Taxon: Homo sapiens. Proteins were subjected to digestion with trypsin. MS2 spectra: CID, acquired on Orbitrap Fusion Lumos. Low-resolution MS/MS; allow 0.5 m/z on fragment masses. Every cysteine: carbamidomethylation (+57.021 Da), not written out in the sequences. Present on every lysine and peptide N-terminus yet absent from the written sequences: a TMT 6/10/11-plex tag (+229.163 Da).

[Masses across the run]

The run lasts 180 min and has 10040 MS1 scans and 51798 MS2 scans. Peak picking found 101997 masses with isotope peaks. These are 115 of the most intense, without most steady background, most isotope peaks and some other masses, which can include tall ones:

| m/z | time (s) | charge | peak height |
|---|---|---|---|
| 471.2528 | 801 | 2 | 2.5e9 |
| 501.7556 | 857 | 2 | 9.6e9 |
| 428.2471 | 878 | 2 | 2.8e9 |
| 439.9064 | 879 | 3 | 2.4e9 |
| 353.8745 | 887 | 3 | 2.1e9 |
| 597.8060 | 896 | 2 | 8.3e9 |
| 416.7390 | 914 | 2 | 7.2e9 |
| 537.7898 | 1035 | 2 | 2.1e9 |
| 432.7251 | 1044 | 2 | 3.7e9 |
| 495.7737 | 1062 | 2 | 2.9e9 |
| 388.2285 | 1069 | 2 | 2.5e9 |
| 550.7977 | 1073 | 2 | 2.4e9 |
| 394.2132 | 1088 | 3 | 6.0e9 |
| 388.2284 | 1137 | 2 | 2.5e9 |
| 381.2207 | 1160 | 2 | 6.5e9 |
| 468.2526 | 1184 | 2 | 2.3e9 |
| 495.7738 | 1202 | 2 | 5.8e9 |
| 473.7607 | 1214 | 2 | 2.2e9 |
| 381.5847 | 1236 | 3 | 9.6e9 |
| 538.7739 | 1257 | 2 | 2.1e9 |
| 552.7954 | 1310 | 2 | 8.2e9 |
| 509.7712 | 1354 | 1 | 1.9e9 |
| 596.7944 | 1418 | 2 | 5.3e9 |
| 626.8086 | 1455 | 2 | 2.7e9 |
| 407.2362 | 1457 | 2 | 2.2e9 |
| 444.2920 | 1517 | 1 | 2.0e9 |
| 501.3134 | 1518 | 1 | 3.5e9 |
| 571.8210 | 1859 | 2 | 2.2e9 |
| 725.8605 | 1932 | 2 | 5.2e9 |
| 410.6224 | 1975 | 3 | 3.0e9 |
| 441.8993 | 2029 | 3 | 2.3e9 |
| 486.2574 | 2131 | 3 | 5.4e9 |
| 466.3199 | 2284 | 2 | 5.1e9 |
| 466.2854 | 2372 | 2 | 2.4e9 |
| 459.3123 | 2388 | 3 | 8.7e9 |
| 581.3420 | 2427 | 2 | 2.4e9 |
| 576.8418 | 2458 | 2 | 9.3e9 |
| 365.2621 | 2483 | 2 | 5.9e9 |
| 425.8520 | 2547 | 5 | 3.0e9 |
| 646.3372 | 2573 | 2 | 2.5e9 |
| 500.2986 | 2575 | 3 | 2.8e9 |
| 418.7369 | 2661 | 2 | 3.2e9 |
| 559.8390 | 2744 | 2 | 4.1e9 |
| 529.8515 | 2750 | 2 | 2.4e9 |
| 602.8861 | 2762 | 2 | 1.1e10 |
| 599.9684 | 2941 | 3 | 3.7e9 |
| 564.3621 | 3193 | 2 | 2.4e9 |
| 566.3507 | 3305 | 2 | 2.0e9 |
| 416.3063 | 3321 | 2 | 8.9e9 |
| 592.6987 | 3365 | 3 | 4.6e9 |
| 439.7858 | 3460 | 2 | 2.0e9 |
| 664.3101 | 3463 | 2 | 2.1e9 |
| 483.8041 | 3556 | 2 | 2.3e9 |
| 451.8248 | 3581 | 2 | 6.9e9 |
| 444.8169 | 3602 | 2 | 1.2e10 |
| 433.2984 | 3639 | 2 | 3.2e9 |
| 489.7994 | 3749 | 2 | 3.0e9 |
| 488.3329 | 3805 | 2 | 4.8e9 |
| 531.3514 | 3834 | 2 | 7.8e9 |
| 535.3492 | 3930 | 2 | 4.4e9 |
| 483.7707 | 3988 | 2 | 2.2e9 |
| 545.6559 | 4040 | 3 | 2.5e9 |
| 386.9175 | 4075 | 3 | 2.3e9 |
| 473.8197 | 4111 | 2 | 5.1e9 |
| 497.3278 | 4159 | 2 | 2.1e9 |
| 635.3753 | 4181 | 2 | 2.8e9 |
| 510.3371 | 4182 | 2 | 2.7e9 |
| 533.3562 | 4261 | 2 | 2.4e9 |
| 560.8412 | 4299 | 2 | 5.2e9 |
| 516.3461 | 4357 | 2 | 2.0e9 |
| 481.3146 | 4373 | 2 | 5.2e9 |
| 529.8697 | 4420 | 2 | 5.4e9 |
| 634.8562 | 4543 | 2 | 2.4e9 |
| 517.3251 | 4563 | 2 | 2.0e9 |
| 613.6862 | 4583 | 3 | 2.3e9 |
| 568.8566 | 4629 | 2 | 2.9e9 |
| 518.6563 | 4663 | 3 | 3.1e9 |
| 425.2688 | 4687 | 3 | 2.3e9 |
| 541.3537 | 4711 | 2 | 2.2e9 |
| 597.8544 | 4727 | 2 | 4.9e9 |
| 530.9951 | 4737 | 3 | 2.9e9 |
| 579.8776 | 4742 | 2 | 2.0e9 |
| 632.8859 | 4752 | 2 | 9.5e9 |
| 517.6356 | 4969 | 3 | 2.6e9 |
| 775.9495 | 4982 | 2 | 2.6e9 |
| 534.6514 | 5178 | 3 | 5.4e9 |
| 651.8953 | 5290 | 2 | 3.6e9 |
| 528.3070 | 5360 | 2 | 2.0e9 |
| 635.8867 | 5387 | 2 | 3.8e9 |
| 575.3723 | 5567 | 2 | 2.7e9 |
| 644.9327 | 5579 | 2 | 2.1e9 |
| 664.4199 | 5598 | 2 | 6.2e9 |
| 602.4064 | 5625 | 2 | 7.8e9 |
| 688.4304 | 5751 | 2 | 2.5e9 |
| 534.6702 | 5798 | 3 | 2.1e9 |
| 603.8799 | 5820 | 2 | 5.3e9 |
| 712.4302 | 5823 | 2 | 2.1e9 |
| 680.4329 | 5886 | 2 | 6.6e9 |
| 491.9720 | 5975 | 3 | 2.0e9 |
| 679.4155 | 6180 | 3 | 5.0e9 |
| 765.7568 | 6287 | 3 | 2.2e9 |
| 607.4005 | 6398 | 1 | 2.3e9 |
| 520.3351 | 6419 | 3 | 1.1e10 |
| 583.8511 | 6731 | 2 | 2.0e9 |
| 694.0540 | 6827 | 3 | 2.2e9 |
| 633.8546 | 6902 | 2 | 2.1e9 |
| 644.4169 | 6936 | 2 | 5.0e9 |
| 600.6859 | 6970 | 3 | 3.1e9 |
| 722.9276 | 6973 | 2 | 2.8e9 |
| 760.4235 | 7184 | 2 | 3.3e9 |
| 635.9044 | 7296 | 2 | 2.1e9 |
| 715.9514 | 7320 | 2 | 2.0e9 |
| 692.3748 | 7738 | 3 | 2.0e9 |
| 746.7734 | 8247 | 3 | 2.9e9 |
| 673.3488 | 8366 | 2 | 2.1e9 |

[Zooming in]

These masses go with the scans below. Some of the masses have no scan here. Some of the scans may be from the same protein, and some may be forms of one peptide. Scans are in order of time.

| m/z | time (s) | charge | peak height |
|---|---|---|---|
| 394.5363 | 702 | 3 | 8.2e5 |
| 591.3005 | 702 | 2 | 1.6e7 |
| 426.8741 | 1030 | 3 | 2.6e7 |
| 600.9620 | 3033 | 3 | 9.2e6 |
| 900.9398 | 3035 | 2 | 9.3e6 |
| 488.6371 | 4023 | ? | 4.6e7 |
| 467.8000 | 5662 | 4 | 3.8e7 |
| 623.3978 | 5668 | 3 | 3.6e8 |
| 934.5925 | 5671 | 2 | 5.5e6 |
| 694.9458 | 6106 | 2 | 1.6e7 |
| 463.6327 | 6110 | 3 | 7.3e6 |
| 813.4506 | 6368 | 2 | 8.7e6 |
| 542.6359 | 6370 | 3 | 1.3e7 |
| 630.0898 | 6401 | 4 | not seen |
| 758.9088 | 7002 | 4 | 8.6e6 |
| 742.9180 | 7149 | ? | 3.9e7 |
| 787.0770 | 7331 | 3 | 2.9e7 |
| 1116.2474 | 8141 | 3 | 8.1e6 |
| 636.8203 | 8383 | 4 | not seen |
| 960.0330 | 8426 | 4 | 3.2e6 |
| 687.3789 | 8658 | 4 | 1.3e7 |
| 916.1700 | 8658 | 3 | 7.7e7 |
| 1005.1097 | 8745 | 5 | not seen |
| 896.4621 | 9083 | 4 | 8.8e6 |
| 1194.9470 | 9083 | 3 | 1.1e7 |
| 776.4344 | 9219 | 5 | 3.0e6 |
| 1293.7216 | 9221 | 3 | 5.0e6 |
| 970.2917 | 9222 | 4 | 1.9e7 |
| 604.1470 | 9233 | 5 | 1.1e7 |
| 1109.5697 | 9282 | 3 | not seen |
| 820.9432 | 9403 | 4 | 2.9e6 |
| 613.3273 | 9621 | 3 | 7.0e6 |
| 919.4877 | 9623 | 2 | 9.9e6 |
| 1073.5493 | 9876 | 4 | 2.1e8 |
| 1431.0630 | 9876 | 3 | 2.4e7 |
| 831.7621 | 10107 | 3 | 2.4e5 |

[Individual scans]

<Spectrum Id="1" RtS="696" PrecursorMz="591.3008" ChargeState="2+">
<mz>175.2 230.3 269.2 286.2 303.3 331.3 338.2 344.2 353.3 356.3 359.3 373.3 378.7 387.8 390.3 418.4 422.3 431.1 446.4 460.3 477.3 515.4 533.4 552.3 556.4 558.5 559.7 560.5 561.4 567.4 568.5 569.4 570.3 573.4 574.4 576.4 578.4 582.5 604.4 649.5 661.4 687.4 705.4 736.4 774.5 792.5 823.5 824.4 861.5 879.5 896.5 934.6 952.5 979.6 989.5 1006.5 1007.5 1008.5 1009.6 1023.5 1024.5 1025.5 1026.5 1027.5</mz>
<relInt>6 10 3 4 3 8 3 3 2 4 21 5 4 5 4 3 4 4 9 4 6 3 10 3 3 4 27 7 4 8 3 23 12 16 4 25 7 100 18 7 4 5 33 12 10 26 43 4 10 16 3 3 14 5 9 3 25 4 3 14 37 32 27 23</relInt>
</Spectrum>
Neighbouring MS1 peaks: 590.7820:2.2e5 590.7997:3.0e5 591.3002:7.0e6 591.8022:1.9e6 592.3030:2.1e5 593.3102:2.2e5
Possible sequences:
#1 ESSATSSQR	almost certain, 99%
Labelled peaks: 582.5 = p-H2O^2, 823.5 = y8, 705.4 = b5, 792.5 = b6, 576.4 = a4, 1007.5 = b8, 359.3 = b1, 604.4 = b4, 879.5 = b7, 736.4 = y7, 774.5 = b6-H2O, 533.4 = b3, 861.5 = b7-H2O, 230.3 = y4-H2O^2, 989.5 = b8-H2O, 446.4 = b2, 331.3 = a1, 578.4 = y5, 649.5 = y6, 477.3 = y4, 175.2 = y1, 687.4 = b5-H2O, 373.3 = y3-NH3, 979.6 = a8, 460.3 = y4-NH3, 286.2 = y2-NH3, 824.4 = y8 isotope, 1008.5 = b8 isotope, 390.3 = y3, 515.4 = b3-H2O, 303.3 = y2, 418.4 = a2

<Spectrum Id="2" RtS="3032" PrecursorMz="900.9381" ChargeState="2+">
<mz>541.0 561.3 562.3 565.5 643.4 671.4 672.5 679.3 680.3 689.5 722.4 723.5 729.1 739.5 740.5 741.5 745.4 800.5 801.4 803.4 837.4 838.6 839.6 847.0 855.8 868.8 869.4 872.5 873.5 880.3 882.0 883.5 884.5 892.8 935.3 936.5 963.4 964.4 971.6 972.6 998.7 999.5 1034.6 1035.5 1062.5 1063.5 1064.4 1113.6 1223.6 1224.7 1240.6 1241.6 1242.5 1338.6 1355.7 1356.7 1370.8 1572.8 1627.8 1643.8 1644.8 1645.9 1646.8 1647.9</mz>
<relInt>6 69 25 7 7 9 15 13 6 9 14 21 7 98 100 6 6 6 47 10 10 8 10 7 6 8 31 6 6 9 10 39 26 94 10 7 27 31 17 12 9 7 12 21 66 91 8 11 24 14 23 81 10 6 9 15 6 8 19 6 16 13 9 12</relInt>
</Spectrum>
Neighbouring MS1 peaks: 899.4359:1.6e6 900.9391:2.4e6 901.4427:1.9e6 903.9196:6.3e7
Possible sequences:
#1 SEDQNCVPPLQER	almost certain, 99%
Labelled peaks: 739.5 = y6, 892.8 = p-NH3^2, 561.3 = b3, 1062.5 = b7, 963.4 = b6, 562.3 = b3 isotope, 1223.6 = y10-NH3, 1240.6 = y10, 1224.7 = y10-NH3 isotope, 722.4 = y6-NH3, 803.4 = b5, 689.5 = b4, 998.7 = y8, 671.4 = b4-H2O, 1355.7 = y11, 1338.6 = y11-NH3

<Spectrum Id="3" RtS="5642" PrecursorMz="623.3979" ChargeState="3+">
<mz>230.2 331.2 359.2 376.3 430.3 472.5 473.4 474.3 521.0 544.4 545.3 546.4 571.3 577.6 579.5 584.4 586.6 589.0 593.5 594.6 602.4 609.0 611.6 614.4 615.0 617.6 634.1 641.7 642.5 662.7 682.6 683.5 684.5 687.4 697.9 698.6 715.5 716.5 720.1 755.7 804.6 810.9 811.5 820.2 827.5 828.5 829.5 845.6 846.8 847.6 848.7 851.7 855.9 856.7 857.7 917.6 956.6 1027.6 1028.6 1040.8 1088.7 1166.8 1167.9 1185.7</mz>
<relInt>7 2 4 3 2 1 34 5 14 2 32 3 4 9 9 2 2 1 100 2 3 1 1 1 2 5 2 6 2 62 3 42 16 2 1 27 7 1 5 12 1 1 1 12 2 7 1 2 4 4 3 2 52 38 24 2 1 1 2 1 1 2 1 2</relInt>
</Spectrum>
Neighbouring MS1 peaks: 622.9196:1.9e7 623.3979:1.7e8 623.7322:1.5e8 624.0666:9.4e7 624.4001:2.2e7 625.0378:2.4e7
Possible sequences:
#1 EADGILKPLPK	almost certain, 99%
Labelled peaks: 593.5 = b7^2, 662.7 = y8^2, 683.5 = y4, 473.4 = y2, 545.3 = b3, 698.6 = b9^2, 684.5 = y4 isotope, 521.0 = y5^2, 755.7 = y10^2, 577.6 = y6^2, 828.5 = b6, 715.5 = b5, 474.3 = y2 isotope, 617.6 = p-H2O^3, 720.1 = y9^2, 359.2 = b1, 546.4 = b3 isotope, 602.4 = b4, 376.3 = y1, 586.6 = y3, 829.5 = b6 isotope, 716.5 = b5 isotope, 1040.8 = y5

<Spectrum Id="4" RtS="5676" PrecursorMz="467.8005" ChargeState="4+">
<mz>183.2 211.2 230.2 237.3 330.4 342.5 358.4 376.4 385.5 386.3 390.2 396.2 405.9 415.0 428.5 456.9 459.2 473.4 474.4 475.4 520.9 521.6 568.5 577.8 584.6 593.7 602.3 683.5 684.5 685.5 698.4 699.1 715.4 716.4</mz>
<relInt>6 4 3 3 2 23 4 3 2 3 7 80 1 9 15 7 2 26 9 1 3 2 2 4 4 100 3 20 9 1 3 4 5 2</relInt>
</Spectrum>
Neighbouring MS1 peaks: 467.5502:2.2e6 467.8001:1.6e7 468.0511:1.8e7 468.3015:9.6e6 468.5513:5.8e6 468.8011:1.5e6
Same neutral mass as scan 3, in a different charge state. The peaks in common include that scan's b4, b5, b7^2, b9^2, y1, y2, y4 and y5^2.
Possible sequences:
#1 EADGILKPLPK	almost certain, 99%
Labelled peaks: 593.7 = b7^2, 473.4 = y2, 342.5 = y4^2, 683.5 = y4, 415.0 = b6^2, 474.4 = y2 isotope, 684.5 = y4 isotope, 715.4 = b5, 602.3 = b4, 376.4 = y1, 520.9 = y5^2, 237.3 = y2^2, 698.4 = b9^2, 716.4 = b5 isotope

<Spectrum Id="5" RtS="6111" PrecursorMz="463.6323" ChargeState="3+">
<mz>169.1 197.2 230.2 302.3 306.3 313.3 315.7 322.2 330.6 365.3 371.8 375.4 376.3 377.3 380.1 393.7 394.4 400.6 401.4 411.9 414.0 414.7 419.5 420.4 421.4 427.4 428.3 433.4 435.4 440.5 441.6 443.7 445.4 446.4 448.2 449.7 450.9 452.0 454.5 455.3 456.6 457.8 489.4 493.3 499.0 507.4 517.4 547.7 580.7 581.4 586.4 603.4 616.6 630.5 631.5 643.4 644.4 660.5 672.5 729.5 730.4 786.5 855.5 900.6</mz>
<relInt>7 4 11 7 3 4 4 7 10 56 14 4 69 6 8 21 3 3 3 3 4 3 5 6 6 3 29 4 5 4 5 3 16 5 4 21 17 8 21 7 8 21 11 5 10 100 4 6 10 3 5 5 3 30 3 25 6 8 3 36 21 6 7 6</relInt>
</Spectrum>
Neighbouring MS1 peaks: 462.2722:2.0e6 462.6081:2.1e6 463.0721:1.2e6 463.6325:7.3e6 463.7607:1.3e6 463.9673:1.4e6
Possible sequences:
#1 SSLLVGNLK	almost certain, 99%
Labelled peaks: 507.4 = b8^2, 376.3 = y1, 365.3 = b5^2, 729.5 = b5, 630.5 = b4, 428.3 = y6-NH3^2 or y6-H2O^2, 643.4 = y4-NH3, 393.7 = b6^2, 457.8 = p-H2O^3, 730.4 = b5 isotope, 489.4 = y2, 330.6 = y4^2, 660.5 = y4, 377.3 = y1 isotope, 786.5 = b6, 900.6 = b7, 644.4 = y4-NH3 isotope, 603.4 = y3, 586.4 = y3-NH3, 517.4 = b3, 631.5 = b4 isotope

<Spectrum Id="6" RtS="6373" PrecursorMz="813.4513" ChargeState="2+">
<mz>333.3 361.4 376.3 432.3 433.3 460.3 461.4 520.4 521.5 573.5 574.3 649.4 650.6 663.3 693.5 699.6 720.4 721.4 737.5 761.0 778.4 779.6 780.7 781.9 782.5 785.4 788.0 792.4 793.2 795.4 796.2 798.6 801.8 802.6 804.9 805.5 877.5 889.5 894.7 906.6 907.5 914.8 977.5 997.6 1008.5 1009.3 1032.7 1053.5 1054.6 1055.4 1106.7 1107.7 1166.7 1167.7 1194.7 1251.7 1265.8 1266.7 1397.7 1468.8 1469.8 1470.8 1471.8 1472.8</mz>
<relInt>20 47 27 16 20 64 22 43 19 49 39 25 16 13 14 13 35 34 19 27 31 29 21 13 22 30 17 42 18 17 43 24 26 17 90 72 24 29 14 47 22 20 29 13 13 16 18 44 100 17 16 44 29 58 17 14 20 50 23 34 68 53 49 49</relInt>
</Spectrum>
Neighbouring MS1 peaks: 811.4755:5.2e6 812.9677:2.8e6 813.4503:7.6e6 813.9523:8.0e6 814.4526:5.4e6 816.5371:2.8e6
Possible sequences:
#1 MVLFQEESGK	almost certain, 99%
Labelled peaks: 460.3 = b2, 573.5 = b3, 361.4 = b1, 906.6 = y6, 1053.5 = y7, 520.4 = y3, 720.4 = b4, 778.4 = y5, 1166.7 = y8, 977.5 = b6, 889.5 = y6-NH3, 376.3 = y1, 649.4 = y4, 461.4 = b2 isotope, 907.5 = y6 isotope, 433.3 = y2, 1265.8 = y9, 333.3 = a1, 521.5 = y3 isotope, 432.3 = a2, 1106.7 = b7

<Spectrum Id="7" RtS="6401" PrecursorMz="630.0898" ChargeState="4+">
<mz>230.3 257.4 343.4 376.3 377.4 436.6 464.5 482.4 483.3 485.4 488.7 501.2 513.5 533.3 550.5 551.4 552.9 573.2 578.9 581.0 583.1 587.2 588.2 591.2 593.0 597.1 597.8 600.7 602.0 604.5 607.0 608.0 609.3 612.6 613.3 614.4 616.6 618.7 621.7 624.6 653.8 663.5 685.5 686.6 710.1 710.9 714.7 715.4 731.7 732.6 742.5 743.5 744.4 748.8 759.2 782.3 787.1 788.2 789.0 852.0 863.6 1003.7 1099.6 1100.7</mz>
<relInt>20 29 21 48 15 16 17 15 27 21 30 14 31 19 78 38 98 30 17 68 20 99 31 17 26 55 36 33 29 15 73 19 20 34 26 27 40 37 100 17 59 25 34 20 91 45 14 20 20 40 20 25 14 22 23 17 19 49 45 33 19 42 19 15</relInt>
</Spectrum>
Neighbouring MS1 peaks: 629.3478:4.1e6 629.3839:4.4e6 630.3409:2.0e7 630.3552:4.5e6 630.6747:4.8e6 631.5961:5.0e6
Possible sequences:
#1 ALAQEQGQHLIPWMGDHK	almost certain, 99%
Labelled peaks: 710.1 = b11^2, 607.0 = y8^2, 653.8 = b10^2, 597.1 = b9^2, 376.3 = y1, 685.5 = y4, 513.5 = y2, 488.7 = y10^3, 257.4 = y2^2, 593.0 = y13^3, 663.5 = y9^2, 485.4 = b3, 343.4 = y4^2, 742.5 = b5, 1099.6 = y7, 377.4 = y1 isotope, 1100.7 = y7 isotope

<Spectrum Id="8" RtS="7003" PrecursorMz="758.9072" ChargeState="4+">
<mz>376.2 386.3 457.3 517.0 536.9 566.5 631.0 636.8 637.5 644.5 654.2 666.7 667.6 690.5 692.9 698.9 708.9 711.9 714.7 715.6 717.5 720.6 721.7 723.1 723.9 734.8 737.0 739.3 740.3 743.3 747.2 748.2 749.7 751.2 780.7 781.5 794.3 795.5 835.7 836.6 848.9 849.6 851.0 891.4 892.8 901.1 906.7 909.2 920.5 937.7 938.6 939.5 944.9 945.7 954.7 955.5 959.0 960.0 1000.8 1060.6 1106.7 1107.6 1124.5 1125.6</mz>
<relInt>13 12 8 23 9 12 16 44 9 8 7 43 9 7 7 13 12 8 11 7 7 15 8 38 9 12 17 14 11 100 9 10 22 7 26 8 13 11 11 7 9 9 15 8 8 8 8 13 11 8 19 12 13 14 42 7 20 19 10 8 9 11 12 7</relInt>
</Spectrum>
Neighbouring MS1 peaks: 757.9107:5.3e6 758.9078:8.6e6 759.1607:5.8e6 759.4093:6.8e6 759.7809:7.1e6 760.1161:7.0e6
Possible sequences:
#1 MISEFTWPNHDLPSDKEAVK via the M+1 peak	almost certain, 99%
Labelled peaks: 636.8 = y13^3, 666.7 = y8^2, 954.7 = y13^2, 723.1 = y9^2, 780.7 = y10^2, 517.0 = y5^2, 938.6 = b6, 737.0 = b10^2, 851.0 = b12^2, 794.3 = b11^2, 376.2 = y1, 698.9 = y14^3, 566.5 = y11^3, 1124.5 = b7, 939.5 = b6 isotope, 920.5 = b6-H2O, 1000.8 = b15^2, 848.9 = y11^2, 690.5 = b4, 1125.6 = b7 isotope

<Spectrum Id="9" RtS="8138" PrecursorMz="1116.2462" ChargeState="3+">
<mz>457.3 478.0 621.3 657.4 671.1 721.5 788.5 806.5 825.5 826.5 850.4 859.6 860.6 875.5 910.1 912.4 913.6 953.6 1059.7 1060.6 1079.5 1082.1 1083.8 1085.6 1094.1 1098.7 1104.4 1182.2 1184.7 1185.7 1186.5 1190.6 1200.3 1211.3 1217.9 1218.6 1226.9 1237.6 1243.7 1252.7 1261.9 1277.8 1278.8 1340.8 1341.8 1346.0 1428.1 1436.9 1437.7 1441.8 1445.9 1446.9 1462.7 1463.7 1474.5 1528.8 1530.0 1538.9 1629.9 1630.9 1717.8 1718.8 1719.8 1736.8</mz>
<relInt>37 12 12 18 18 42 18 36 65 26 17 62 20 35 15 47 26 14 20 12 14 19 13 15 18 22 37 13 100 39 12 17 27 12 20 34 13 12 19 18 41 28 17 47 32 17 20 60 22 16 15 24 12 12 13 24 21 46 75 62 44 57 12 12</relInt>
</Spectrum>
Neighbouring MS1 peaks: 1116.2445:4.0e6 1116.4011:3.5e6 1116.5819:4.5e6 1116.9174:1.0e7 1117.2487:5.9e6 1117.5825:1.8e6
Possible sequences:
#1 ISVMQSPLVGVTSTPGTGQSMFSPASIGQPR	almost certain, 99%
Labelled peaks: 1184.7 = b9, 1629.9 = b14, 825.5 = y8, 1630.9 = b14 isotope, 859.6 = y17^2, 1436.9 = b27-H2O^2, 1718.8 = y17 isotope, 1340.8 = b11, 912.4 = y9, 1717.8 = y17, 721.5 = b12^2, 1261.9 = b23^2, 1185.7 = b9 isotope, 457.3 = y4, 875.5 = b6, 1218.6 = b22^2, 1341.8 = b11 isotope, 1277.8 = y12, 913.6 = y9 isotope, 826.5 = y8 isotope, 1528.8 = b13, 1530.0 = b13 isotope, 1059.7 = y10, 1082.1 = y22^2, 671.1 = b11^2, 1252.7 = b23-H2O^2, 788.5 = b5, 657.4 = y6, 1346.0 = b25^2, 850.4 = y17-H2O^2, 1190.6 = y11, 1278.8 = y12 isotope, 1441.8 = b12, 1445.9 = b27^2, 1085.6 = b8, 910.1 = y18^2, 953.6 = y19^2, 1079.5 = b20^2, 1474.5 = b28^2, 1060.6 = y10 isotope, 1463.7 = y14 isotope, 1462.7 = y14

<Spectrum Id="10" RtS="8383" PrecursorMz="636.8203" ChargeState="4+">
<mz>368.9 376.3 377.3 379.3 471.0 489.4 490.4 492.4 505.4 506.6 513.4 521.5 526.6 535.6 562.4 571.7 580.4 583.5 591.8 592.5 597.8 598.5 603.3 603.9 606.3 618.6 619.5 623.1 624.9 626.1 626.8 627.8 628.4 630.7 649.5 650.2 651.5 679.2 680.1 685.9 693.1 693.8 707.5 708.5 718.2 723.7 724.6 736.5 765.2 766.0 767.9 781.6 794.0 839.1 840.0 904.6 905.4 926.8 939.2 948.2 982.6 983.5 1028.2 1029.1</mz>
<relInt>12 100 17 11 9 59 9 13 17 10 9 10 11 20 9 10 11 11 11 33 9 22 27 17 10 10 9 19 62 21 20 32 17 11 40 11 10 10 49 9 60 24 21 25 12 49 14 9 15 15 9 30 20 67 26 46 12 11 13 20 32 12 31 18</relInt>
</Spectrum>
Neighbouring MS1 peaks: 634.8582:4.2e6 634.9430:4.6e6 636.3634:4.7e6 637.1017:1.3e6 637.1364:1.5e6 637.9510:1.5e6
Possible sequences:
#1 IHWWENVYGFDMSCIK via the M+1 peak	almost certain, 98%
Labelled peaks: 376.3 = y1, 839.1 = b11^2, 489.4 = y2, 904.6 = b12^2, 649.5 = y3, 982.6 = y6, 1028.2 = b14^2, 781.6 = b10^2, 948.2 = b13^2, 377.3 = y1 isotope, 368.9 = y4^2, 983.5 = y6 isotope, 490.4 = y2 isotope, 597.8 = b7^2, 736.5 = y4

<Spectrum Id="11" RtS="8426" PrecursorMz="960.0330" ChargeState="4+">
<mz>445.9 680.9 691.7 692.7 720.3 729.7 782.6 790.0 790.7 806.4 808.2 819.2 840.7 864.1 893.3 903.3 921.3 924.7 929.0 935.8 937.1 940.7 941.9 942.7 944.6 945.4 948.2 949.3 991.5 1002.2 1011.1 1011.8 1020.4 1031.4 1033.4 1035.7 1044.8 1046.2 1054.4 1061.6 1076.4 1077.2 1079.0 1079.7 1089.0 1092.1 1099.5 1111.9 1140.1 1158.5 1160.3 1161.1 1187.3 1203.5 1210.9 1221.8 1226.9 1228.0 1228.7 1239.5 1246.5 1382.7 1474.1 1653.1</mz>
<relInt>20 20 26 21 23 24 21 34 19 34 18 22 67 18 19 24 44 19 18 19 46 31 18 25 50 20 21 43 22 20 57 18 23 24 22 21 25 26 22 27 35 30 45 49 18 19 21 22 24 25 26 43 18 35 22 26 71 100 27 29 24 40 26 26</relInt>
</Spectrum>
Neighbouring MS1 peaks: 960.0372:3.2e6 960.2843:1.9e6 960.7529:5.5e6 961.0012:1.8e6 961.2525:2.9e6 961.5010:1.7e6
Possible sequences:
#1 QGLYDRLPPLPVTPGMEGAGVVIAVGEGVSDRK via the M+1 peak	almost certain, 99%
Labelled peaks: 1228.0 = y23^2, 840.7 = b13^2, 1011.1 = y28^3, 1079.0 = y20^2, 921.3 = y26^3, 1382.7 = b10, 1076.4 = y8, 806.4 = b5, 790.0 = b12^2, 1239.5 = b22^2, 1228.7 = y10-H2O, 1653.1 = b31^2, 1474.1 = b27^2, 1140.1 = b20^2, 1246.5 = y10, 1111.9 = b19^2, 445.9 = y6^2, 1002.2 = y18^2, 808.2 = y14^2

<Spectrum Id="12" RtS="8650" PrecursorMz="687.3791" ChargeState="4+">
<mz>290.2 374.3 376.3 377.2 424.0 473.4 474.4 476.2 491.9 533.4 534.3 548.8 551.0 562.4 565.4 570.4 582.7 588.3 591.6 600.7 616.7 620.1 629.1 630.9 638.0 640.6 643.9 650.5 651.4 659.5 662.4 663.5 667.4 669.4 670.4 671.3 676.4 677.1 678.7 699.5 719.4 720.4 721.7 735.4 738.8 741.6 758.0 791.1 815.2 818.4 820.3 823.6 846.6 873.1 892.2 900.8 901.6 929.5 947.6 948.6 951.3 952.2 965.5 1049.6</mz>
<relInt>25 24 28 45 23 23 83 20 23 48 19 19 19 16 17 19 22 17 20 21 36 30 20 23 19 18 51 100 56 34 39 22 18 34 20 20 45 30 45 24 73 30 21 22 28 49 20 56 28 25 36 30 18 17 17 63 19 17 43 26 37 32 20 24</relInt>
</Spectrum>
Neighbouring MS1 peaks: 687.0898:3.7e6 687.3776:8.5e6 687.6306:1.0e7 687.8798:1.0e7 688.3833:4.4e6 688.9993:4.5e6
Possible sequences:
#1 LPPLPVTPGMEGAGVVIAVGEGVSDR	almost certain, 99%
Labelled peaks: 650.5 = b4, 719.4 = y7, 900.8 = y19^2, 651.4 = b4 isotope, 533.4 = y5, 377.2 = y3, 947.6 = b7, 662.4 = y6, 951.3 = y20^2, 823.6 = y17^2 or b15^2, 720.4 = y7 isotope, 948.6 = b7 isotope, 818.4 = y8, 290.2 = y2, 663.5 = y6 isotope, 476.2 = y4, 758.0 = y16^2, 534.3 = y5 isotope, 846.6 = b6, 929.5 = b17^2, 873.1 = b16^2

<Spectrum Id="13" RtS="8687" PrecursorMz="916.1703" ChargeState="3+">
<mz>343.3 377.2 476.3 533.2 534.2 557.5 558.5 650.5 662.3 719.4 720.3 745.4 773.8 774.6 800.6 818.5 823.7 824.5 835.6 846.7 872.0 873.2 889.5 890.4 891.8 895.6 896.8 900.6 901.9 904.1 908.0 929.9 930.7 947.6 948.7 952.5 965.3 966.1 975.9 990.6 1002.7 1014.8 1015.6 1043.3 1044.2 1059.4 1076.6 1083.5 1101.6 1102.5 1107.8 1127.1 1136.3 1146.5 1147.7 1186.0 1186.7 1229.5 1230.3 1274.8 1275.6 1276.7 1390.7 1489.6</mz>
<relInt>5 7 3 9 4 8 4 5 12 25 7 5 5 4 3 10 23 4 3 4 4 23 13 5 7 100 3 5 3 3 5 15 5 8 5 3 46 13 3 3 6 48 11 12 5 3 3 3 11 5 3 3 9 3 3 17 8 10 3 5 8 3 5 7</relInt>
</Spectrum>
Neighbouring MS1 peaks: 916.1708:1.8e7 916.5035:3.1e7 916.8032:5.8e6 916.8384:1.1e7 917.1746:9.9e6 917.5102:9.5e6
The same neutral mass as scan 12, in a different charge state. The peaks in common include that scan's b17^2, y3, y4, y5, y6, y7, y8 and y19^2.
Possible sequences:
#1 LPPLPVTPGMEGAGVVIAVGEGVSDR	almost certain, 99%
Labelled peaks: 1014.8 = b19^2, 965.3 = b18^2, 719.4 = y7, 823.7 = b15^2 or y17^2, 873.2 = b16^2, 1186.0 = b23^2, 929.9 = b17^2, 889.5 = y9, 662.3 = y6, 1043.3 = b20^2, 1101.6 = y11, 1229.5 = b24^2, 818.5 = y8, 1136.3 = b22^2, 533.2 = y5, 947.6 = b7, 377.2 = y3, 720.3 = y7 isotope, 650.5 = b4, 745.4 = b13^2, 948.7 = b7 isotope, 343.3 = b1, 1102.5 = y11 isotope, 900.6 = y19^2, 890.4 = y9 isotope, 1107.8 = b21^2, 476.3 = y4, 1127.1 = b22-H2O^2

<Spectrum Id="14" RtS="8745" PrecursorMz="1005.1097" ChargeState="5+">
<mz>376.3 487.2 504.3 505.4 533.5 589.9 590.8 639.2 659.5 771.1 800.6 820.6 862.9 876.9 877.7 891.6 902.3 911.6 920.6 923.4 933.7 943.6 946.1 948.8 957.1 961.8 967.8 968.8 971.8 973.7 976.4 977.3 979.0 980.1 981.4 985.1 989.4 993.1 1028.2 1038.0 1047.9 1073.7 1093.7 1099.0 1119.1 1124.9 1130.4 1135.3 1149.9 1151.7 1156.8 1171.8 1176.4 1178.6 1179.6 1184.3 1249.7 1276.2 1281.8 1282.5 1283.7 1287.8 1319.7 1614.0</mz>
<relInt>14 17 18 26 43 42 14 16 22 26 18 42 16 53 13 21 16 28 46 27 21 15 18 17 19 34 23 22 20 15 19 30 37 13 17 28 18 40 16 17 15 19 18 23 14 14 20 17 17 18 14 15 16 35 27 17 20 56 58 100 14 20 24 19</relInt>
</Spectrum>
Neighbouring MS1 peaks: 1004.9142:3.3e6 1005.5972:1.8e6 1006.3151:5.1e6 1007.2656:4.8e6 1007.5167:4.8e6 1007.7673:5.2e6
Possible sequences:
#1 HSNALVDVLPPEADSSIMMLTSDQ[Deamidated]KPDVMYADIGGMDIQK via the M+1 peak	about even, 40%
#2 HSN[Deamidated]ALVDVLPPEADSSIMMLTSDQKPDVMYADIGGMDIQK via the M+1 peak	less likely, 15%
#3 HSNALVDVLPPEADSSIMMLTSDQKPDVMYADIGGMDIQK via the M+2 peak	less likely, 15%
The 1 Da shift has two readings: isotope or deamidation.
Labelled peaks for the leading candidate: 1281.8 = y31^3, 920.6 = y6, 533.5 = b8^2, 589.9 = b9^2, 1178.6 = b9, 977.3 = y7, 1179.6 = b9 isotope, 504.3 = y2, 487.2 = y2-NH3, 639.2 = b4, 1119.1 = b19^2, 376.3 = y1

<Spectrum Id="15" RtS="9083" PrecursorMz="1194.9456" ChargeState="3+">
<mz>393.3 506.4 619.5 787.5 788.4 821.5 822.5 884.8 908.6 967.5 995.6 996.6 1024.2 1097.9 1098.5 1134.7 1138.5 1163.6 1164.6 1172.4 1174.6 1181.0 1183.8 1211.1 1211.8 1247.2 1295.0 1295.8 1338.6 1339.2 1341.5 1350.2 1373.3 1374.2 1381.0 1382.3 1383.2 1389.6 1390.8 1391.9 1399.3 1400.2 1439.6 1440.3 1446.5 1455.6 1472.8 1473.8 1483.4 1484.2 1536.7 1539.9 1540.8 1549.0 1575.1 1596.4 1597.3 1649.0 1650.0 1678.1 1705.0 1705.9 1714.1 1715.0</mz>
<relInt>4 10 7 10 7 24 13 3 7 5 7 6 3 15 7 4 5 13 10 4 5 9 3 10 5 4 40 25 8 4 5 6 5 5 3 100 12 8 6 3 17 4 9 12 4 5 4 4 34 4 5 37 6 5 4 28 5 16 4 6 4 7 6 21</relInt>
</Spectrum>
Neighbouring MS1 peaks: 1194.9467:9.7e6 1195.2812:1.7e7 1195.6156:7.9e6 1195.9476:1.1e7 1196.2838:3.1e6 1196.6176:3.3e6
Possible sequences:
#1 YILSDSSPAPEFPLAYLTSENRDIWAELR	almost certain, 98%
Labelled peaks: 1295.0 = y22^2, 821.5 = b5, 1097.9 = y18^2, 1163.6 = b9, 822.5 = b5 isotope, 787.5 = y6, 1211.1 = y20^2, 506.4 = b2, 1164.6 = b9 isotope, 1439.6 = y25^2, 1338.6 = y23^2, 995.6 = b7, 908.6 = b6, 619.5 = b3, 996.6 = b7 isotope, 1536.7 = b12, 1473.8 = y26-H2O^2, 1472.8 = y12-NH3, 1705.0 = b28^2, 393.3 = b1, 1024.2 = y17^2

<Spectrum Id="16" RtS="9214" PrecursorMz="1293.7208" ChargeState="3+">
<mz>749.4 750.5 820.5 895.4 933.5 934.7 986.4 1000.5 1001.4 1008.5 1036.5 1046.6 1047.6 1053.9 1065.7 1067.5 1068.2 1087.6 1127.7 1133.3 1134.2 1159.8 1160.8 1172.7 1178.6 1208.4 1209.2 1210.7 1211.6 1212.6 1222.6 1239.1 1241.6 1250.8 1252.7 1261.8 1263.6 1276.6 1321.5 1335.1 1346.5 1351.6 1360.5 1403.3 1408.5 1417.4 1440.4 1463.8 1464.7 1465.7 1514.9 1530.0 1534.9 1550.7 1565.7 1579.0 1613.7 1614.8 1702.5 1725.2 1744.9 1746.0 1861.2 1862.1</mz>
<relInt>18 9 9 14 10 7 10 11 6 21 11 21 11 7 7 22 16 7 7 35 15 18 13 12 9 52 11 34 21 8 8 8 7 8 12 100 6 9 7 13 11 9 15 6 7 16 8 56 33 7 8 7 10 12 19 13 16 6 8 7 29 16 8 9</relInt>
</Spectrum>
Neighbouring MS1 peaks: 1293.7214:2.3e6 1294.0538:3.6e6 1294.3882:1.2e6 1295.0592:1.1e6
Possible sequences:
#1 SIFGDALLIEPLDKYPLAPGVPLPSPQDLMGR via the M+1 peak	highly likely, 90%
Labelled peaks: 1463.8 = y14, 1208.4 = b18^2, 1133.3 = y19^2, 1210.7 = y11, 1464.7 = y14 isotope, 1744.9 = y17, 1211.6 = y11 isotope, 1046.6 = b8, 1565.7 = y27^2, 749.4 = b5, 1159.8 = b9, 1746.0 = y17 isotope, 1360.5 = y23^2, 1335.1 = b21^2, 1160.8 = b9 isotope, 1172.7 = b17^2, 1047.6 = b8 isotope, 1000.5 = y9, 986.4 = b14^2, 1534.9 = y15, 933.5 = b7, 820.5 = b6, 750.5 = b5 isotope, 1530.0 = y26^2, 934.7 = b7 isotope, 1725.2 = y30^2, 1001.4 = y9 isotope

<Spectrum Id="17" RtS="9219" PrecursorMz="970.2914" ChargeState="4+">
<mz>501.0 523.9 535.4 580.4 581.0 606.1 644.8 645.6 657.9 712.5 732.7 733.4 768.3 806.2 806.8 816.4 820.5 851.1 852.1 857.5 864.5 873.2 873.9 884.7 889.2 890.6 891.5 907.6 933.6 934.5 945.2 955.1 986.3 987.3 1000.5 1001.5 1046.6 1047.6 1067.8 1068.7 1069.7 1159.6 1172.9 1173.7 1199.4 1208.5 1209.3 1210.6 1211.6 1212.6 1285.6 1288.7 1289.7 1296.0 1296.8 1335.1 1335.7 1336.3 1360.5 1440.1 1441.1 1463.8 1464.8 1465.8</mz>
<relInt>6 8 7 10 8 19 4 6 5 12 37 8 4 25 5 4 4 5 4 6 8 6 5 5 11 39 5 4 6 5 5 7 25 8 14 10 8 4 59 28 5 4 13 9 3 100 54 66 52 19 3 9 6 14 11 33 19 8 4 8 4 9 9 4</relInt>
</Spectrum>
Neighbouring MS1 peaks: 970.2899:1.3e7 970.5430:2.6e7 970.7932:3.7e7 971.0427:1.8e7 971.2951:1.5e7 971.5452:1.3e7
Possible sequences:
#1 SIFGDALLIEPLDKYPLAPGVPLPSPQDLMGR	highly likely, 90%
Labelled peaks: 1208.5 = b18^2, 1210.6 = y11, 1067.8 = b15^2, 1211.6 = y11 isotope, 732.7 = y14^2, 1335.1 = b21^2, 986.3 = b14^2, 606.1 = y11^2, 1000.5 = y9, 1296.0 = y22^2, 1172.9 = b17^2, 1001.5 = y9 isotope, 580.4 = b9^2, 1288.7 = b10, 1464.8 = y25-NH3^2 or y25-H2O^2, 1463.8 = y14, 523.9 = b8^2, 1440.1 = b23^2, 1046.6 = b8, 933.6 = b7, 1289.7 = b10 isotope, 873.2 = y17^2, 1047.6 = b8 isotope, 1360.5 = y23^2, 816.4 = y7, 1159.6 = b9, 820.5 = b6

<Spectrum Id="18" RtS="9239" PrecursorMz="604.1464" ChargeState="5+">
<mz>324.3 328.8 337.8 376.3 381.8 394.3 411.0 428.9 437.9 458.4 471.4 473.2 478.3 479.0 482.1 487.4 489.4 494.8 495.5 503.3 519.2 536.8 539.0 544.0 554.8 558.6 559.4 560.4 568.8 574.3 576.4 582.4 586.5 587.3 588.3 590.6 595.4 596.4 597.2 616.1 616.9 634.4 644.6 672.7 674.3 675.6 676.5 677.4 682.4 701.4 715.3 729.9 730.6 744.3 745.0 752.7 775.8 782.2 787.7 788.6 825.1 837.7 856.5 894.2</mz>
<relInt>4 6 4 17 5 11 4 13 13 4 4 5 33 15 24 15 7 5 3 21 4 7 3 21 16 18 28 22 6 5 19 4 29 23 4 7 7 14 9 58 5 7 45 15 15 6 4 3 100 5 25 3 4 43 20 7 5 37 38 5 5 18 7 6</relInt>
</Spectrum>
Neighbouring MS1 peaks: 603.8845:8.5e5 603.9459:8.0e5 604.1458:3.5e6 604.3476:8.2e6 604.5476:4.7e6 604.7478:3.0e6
Possible sequences:
#1 NNSELSVLKDDILEILDDRK	almost certain, 99%
Labelled peaks: 682.4 = y13^3, 616.1 = y8^2, 644.6 = y12^3, 744.3 = y15^3, 787.7 = y11^2, 782.2 = y16^3, 559.4 = y7^2, 715.3 = y14^3, 837.7 = b11^2, 376.3 = y1, 672.7 = y9^2, 674.3 = b4, 856.5 = b6-H2O, 894.2 = b12^2, 458.4 = b2, 729.9 = y10^2

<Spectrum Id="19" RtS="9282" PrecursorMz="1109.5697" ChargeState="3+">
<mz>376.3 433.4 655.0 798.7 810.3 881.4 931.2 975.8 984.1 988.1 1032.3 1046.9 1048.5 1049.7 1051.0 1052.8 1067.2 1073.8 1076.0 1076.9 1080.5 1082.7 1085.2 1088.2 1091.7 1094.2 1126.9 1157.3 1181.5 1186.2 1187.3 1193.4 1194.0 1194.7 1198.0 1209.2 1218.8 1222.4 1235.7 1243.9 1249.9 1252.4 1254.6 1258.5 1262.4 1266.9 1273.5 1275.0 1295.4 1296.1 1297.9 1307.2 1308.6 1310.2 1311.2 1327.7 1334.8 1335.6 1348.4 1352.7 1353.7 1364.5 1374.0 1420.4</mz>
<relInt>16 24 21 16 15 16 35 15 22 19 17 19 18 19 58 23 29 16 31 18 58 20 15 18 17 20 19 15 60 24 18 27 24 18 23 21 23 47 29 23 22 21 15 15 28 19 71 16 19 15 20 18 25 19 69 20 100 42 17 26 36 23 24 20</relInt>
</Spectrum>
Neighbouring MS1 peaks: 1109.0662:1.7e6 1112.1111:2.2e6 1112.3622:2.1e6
Possible sequences:
#1 DAAHLVNQDDPNVLEIWN[Deamidated]LVFIQYNR	less likely, 20%
#2 DAAHLVNQDDPN[Deamidated]VLEIWNLVFIQYNR	less likely, 10%
#3 DAAHLVNQDDPNVLEIWNLVFIQYN[Deamidated]R	less likely, 5%
Same sequence; the site is what is uncertain.
Labelled peaks for the leading candidate: 1080.5 = b17^2, 1353.7 = y10, 931.2 = b15^2, 1308.6 = b10, 1052.8 = y8, 655.0 = b10^2, 1194.7 = b19^2, 798.7 = y12^2, 810.3 = b13^2

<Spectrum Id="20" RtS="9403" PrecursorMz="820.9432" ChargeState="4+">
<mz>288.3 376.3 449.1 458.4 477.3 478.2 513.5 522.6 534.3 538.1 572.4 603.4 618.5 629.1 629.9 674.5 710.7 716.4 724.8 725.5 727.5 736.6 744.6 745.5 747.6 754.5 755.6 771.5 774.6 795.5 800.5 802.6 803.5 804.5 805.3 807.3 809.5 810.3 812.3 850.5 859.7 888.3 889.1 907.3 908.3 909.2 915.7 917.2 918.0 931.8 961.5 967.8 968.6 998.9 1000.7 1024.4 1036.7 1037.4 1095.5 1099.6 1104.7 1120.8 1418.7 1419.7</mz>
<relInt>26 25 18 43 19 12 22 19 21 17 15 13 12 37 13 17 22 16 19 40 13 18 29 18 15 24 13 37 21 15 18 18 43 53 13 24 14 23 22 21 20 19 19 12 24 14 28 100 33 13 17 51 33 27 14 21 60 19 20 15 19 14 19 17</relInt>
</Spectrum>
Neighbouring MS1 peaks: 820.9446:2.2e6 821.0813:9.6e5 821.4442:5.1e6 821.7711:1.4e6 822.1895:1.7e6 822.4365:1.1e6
Possible sequences:
#1 ALALEYALCLTGDGLAHLQATDPQQLLR	highly likely, 90%
Labelled peaks: 917.2 = y17^2, 967.8 = y18^2, 288.3 = y2, 754.5 = y6, 1024.4 = y19^2, 736.6 = y20^3 or y6-H2O, 802.6 = y14^2, 961.5 = b7, 1120.8 = b19^2, 755.6 = y6 isotope, 931.8 = b16^2, 727.5 = b5

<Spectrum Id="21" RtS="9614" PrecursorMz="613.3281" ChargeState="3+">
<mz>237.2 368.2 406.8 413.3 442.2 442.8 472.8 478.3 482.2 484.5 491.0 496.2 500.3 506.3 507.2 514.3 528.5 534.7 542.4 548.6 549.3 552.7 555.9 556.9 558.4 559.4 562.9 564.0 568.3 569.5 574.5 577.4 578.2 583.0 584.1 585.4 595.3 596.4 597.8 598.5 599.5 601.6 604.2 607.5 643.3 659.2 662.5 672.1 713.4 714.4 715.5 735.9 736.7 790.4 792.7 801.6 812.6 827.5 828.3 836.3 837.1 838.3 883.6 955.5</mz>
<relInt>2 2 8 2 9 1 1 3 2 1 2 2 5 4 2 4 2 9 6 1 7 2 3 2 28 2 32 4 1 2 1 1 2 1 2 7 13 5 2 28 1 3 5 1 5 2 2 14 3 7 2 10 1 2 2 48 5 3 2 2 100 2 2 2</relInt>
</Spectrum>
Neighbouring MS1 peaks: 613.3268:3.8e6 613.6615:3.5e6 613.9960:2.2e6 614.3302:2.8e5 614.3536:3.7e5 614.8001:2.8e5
Possible sequences:
#1 LSPDAVAQLAFQMAF	highly likely, 90%
Labelled peaks: 837.1 = b14^2, 801.6 = b13^2, 562.9 = b9^2, 598.5 = b10^2, 672.1 = b11^2, 735.9 = b12^2, 442.2 = b7^2, 406.8 = b6^2, 714.4 = y6, 643.3 = y5, 812.6 = b6, 506.3 = b8^2, 713.4 = b5, 827.5 = y7, 478.3 = y4-H2O, 496.2 = y4, 237.2 = y2, 955.5 = y8, 715.5 = y6 isotope, 828.3 = y7 isotope

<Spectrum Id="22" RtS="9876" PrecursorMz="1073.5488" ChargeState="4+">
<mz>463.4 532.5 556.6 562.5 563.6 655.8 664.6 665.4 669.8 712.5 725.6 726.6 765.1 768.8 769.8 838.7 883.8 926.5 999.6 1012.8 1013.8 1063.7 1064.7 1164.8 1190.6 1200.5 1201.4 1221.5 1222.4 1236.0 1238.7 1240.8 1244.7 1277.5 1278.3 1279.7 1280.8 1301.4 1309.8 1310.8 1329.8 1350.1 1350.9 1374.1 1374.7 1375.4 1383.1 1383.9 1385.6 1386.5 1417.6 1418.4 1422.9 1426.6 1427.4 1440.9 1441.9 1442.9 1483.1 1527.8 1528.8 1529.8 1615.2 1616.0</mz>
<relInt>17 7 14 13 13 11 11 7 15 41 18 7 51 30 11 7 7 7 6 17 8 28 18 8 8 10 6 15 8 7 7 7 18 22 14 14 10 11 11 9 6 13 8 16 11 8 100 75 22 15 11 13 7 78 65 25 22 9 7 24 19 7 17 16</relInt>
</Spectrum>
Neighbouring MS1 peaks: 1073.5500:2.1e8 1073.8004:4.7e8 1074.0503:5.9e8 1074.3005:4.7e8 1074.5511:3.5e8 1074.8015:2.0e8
Possible sequences:
#1 NLVLVDELDSLSPILFCQIADLANEDTPQLYVACGR	almost certain, 99%
Labelled peaks: 1383.1 = y24^2, 1426.6 = y25^2, 768.8 = b5, 1063.7 = y9, 1440.9 = b11, 1385.6 = b23^2, 1441.9 = b11 isotope, 725.6 = y6, 1064.7 = y9 isotope, 463.4 = y4, 1012.8 = b7, 1615.2 = b27^2, 1374.1 = y24-H2O^2, 669.8 = b4, 1221.5 = y21^2, 556.6 = b3, 1279.7 = y11, 562.5 = y5, 1350.1 = b22^2, 1309.8 = b10-H2O, 1417.6 = y25-H2O^2, 769.8 = b5 isotope, 664.6 = b10^2, 1280.8 = y11 isotope, 1200.5 = b19^2, 1310.8 = b10-H2O isotope, 1013.8 = b7 isotope, 1164.8 = y10, 1236.0 = b20^2, 1483.1 = y26^2, 1240.8 = b9, 532.5 = y9^2, 838.7 = y7, 883.8 = b6, 726.6 = y6 isotope

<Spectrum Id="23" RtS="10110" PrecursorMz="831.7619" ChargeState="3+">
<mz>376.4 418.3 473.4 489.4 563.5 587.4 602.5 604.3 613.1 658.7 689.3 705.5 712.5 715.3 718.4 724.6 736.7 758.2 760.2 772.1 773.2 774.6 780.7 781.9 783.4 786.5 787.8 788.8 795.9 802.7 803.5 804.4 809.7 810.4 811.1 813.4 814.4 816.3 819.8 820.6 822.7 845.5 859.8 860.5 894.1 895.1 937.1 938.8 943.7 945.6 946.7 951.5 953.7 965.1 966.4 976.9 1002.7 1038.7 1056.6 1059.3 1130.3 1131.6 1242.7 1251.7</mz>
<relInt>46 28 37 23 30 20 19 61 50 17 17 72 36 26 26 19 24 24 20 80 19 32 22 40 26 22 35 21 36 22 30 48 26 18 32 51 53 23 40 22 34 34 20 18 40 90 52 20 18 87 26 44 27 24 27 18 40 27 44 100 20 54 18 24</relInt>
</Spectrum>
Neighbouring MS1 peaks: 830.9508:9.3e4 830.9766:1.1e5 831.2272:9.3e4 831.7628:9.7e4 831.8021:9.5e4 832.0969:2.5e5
Possible sequences:
#1 GVQVVACLSVNDAFVTGEWGR	almost certain, 99%
Labelled peaks: 895.1 = b15^2, 945.6 = b16^2, 772.1 = b13^2, 705.5 = y6, 604.3 = y5, 1131.6 = b19^2, 613.1 = b10-H2O^2, 804.4 = y7, 1056.6 = b8, 951.5 = y8, 712.5 = b5, 845.5 = b14^2, 418.3 = y3, 1038.7 = b18^2, 783.4 = b6, 965.1 = b17-H2O^2, 736.7 = b12^2, 1251.7 = y11, 786.5 = y7-H2O, 943.7 = b7, 1242.7 = b10

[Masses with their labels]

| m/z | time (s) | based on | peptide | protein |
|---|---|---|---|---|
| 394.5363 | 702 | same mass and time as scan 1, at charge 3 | ESSATSSQR | PRRC2B |
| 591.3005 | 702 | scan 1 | ESSATSSQR | PRRC2B |
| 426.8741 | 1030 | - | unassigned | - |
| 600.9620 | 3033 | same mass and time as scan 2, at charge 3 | SEDQNCVPPLQER | PRRC2B |
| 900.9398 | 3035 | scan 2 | SEDQNCVPPLQER | PRRC2B |
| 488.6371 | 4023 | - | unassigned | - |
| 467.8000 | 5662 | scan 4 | EADGILKPLPK | AARS1 |
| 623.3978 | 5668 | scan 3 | EADGILKPLPK | AARS1 |
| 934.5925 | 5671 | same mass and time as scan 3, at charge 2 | EADGILKPLPK | AARS1 |
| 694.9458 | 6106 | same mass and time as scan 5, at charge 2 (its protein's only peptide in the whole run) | SSLLVGNLK | PHC2 (rests on one peptide) |
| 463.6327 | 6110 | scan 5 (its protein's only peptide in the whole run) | SSLLVGNLK | PHC2 (rests on one peptide) |
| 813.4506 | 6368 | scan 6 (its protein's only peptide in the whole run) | MVLFQEESGK | DST (rests on one peptide) |
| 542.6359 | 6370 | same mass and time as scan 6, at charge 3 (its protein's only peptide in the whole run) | MVLFQEESGK | DST (rests on one peptide) |
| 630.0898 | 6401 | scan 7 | ALAQEQGQHLIPWMGDHK | SFSWAP |
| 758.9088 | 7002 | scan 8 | MISEFTWPNHDLPSDKEAVK via the M+1 peak | MYO1D |
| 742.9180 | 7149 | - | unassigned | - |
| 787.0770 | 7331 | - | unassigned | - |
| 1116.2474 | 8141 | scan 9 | ISVMQSPLVGVTSTPGTGQSMFSPASIGQPR | NUP35 |
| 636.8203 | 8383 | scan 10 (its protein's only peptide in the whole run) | IHWWENVYGFDMSCIK via the M+1 peak | PRMT1 (rests on one peptide) |
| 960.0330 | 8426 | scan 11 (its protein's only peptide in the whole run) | QGLYDRLPPLPVTPGMEGAGVVIAVGEGVSDRK via the M+1 peak | VAT1 (rests on one peptide) |
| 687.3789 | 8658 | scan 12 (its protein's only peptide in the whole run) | LPPLPVTPGMEGAGVVIAVGEGVSDR | VAT1 (rests on one peptide) |
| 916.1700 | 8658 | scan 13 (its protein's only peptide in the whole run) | LPPLPVTPGMEGAGVVIAVGEGVSDR | VAT1 (rests on one peptide) |
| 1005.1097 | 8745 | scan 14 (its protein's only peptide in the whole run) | HSNALVDVLPPEADSSIMMLTSDQ[Deamidated]KPDVMYADIGGMDIQK via the M+1 peak (only a guess) | PSMC4, if the peptide is right (rests on one peptide) |
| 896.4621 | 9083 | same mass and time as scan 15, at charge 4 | YILSDSSPAPEFPLAYLTSENRDIWAELR | CPT2 |
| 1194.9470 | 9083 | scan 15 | YILSDSSPAPEFPLAYLTSENRDIWAELR | CPT2 |
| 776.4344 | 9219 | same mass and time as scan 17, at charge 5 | SIFGDALLIEPLDKYPLAPGVPLPSPQDLMGR | PLCB3 |
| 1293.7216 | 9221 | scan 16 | SIFGDALLIEPLDKYPLAPGVPLPSPQDLMGR via the M+1 peak | PLCB3 |
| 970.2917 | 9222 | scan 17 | SIFGDALLIEPLDKYPLAPGVPLPSPQDLMGR | PLCB3 |
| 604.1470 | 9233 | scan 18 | NNSELSVLKDDILEILDDRK | EPS8 |
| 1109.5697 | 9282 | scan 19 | DAAHLVNQDDPNVLEIWN[Deamidated]LVFIQYNR (only a guess) | AARS1, if the peptide is right |
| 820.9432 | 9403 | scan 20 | ALALEYALCLTGDGLAHLQATDPQQLLR | ATP13A1 |
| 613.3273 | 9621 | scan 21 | LSPDAVAQLAFQMAF | CPT2 |
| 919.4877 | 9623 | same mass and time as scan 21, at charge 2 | LSPDAVAQLAFQMAF | CPT2 |
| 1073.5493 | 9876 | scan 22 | NLVLVDELDSLSPILFCQIADLANEDTPQLYVACGR | SF3B3 |
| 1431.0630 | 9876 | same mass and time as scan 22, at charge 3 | NLVLVDELDSLSPILFCQIADLANEDTPQLYVACGR | SF3B3 |
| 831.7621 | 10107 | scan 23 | GVQVVACLSVNDAFVTGEWGR | PRDX5 |

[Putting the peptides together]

- Scans 1 and 2: 2 peptides of Protein PRRC2B (PRRC2B, Q5JSZ5). These scans cover residues 721-733 and 1681-1689 of its 2229 residues.
- Scans 11, 12 and 13: 2 peptides of Synaptic vesicle membrane protein VAT-1 homolog (VAT1, Q99536). These scans cover residues 97-129 of its 393 residues.
- Scans 15 and 21: 2 peptides of Carnitine O-palmitoyltransferase 2, mitochondrial (CPT2, P23786). These scans cover residues 275-303 and 461-475 of its 658 residues.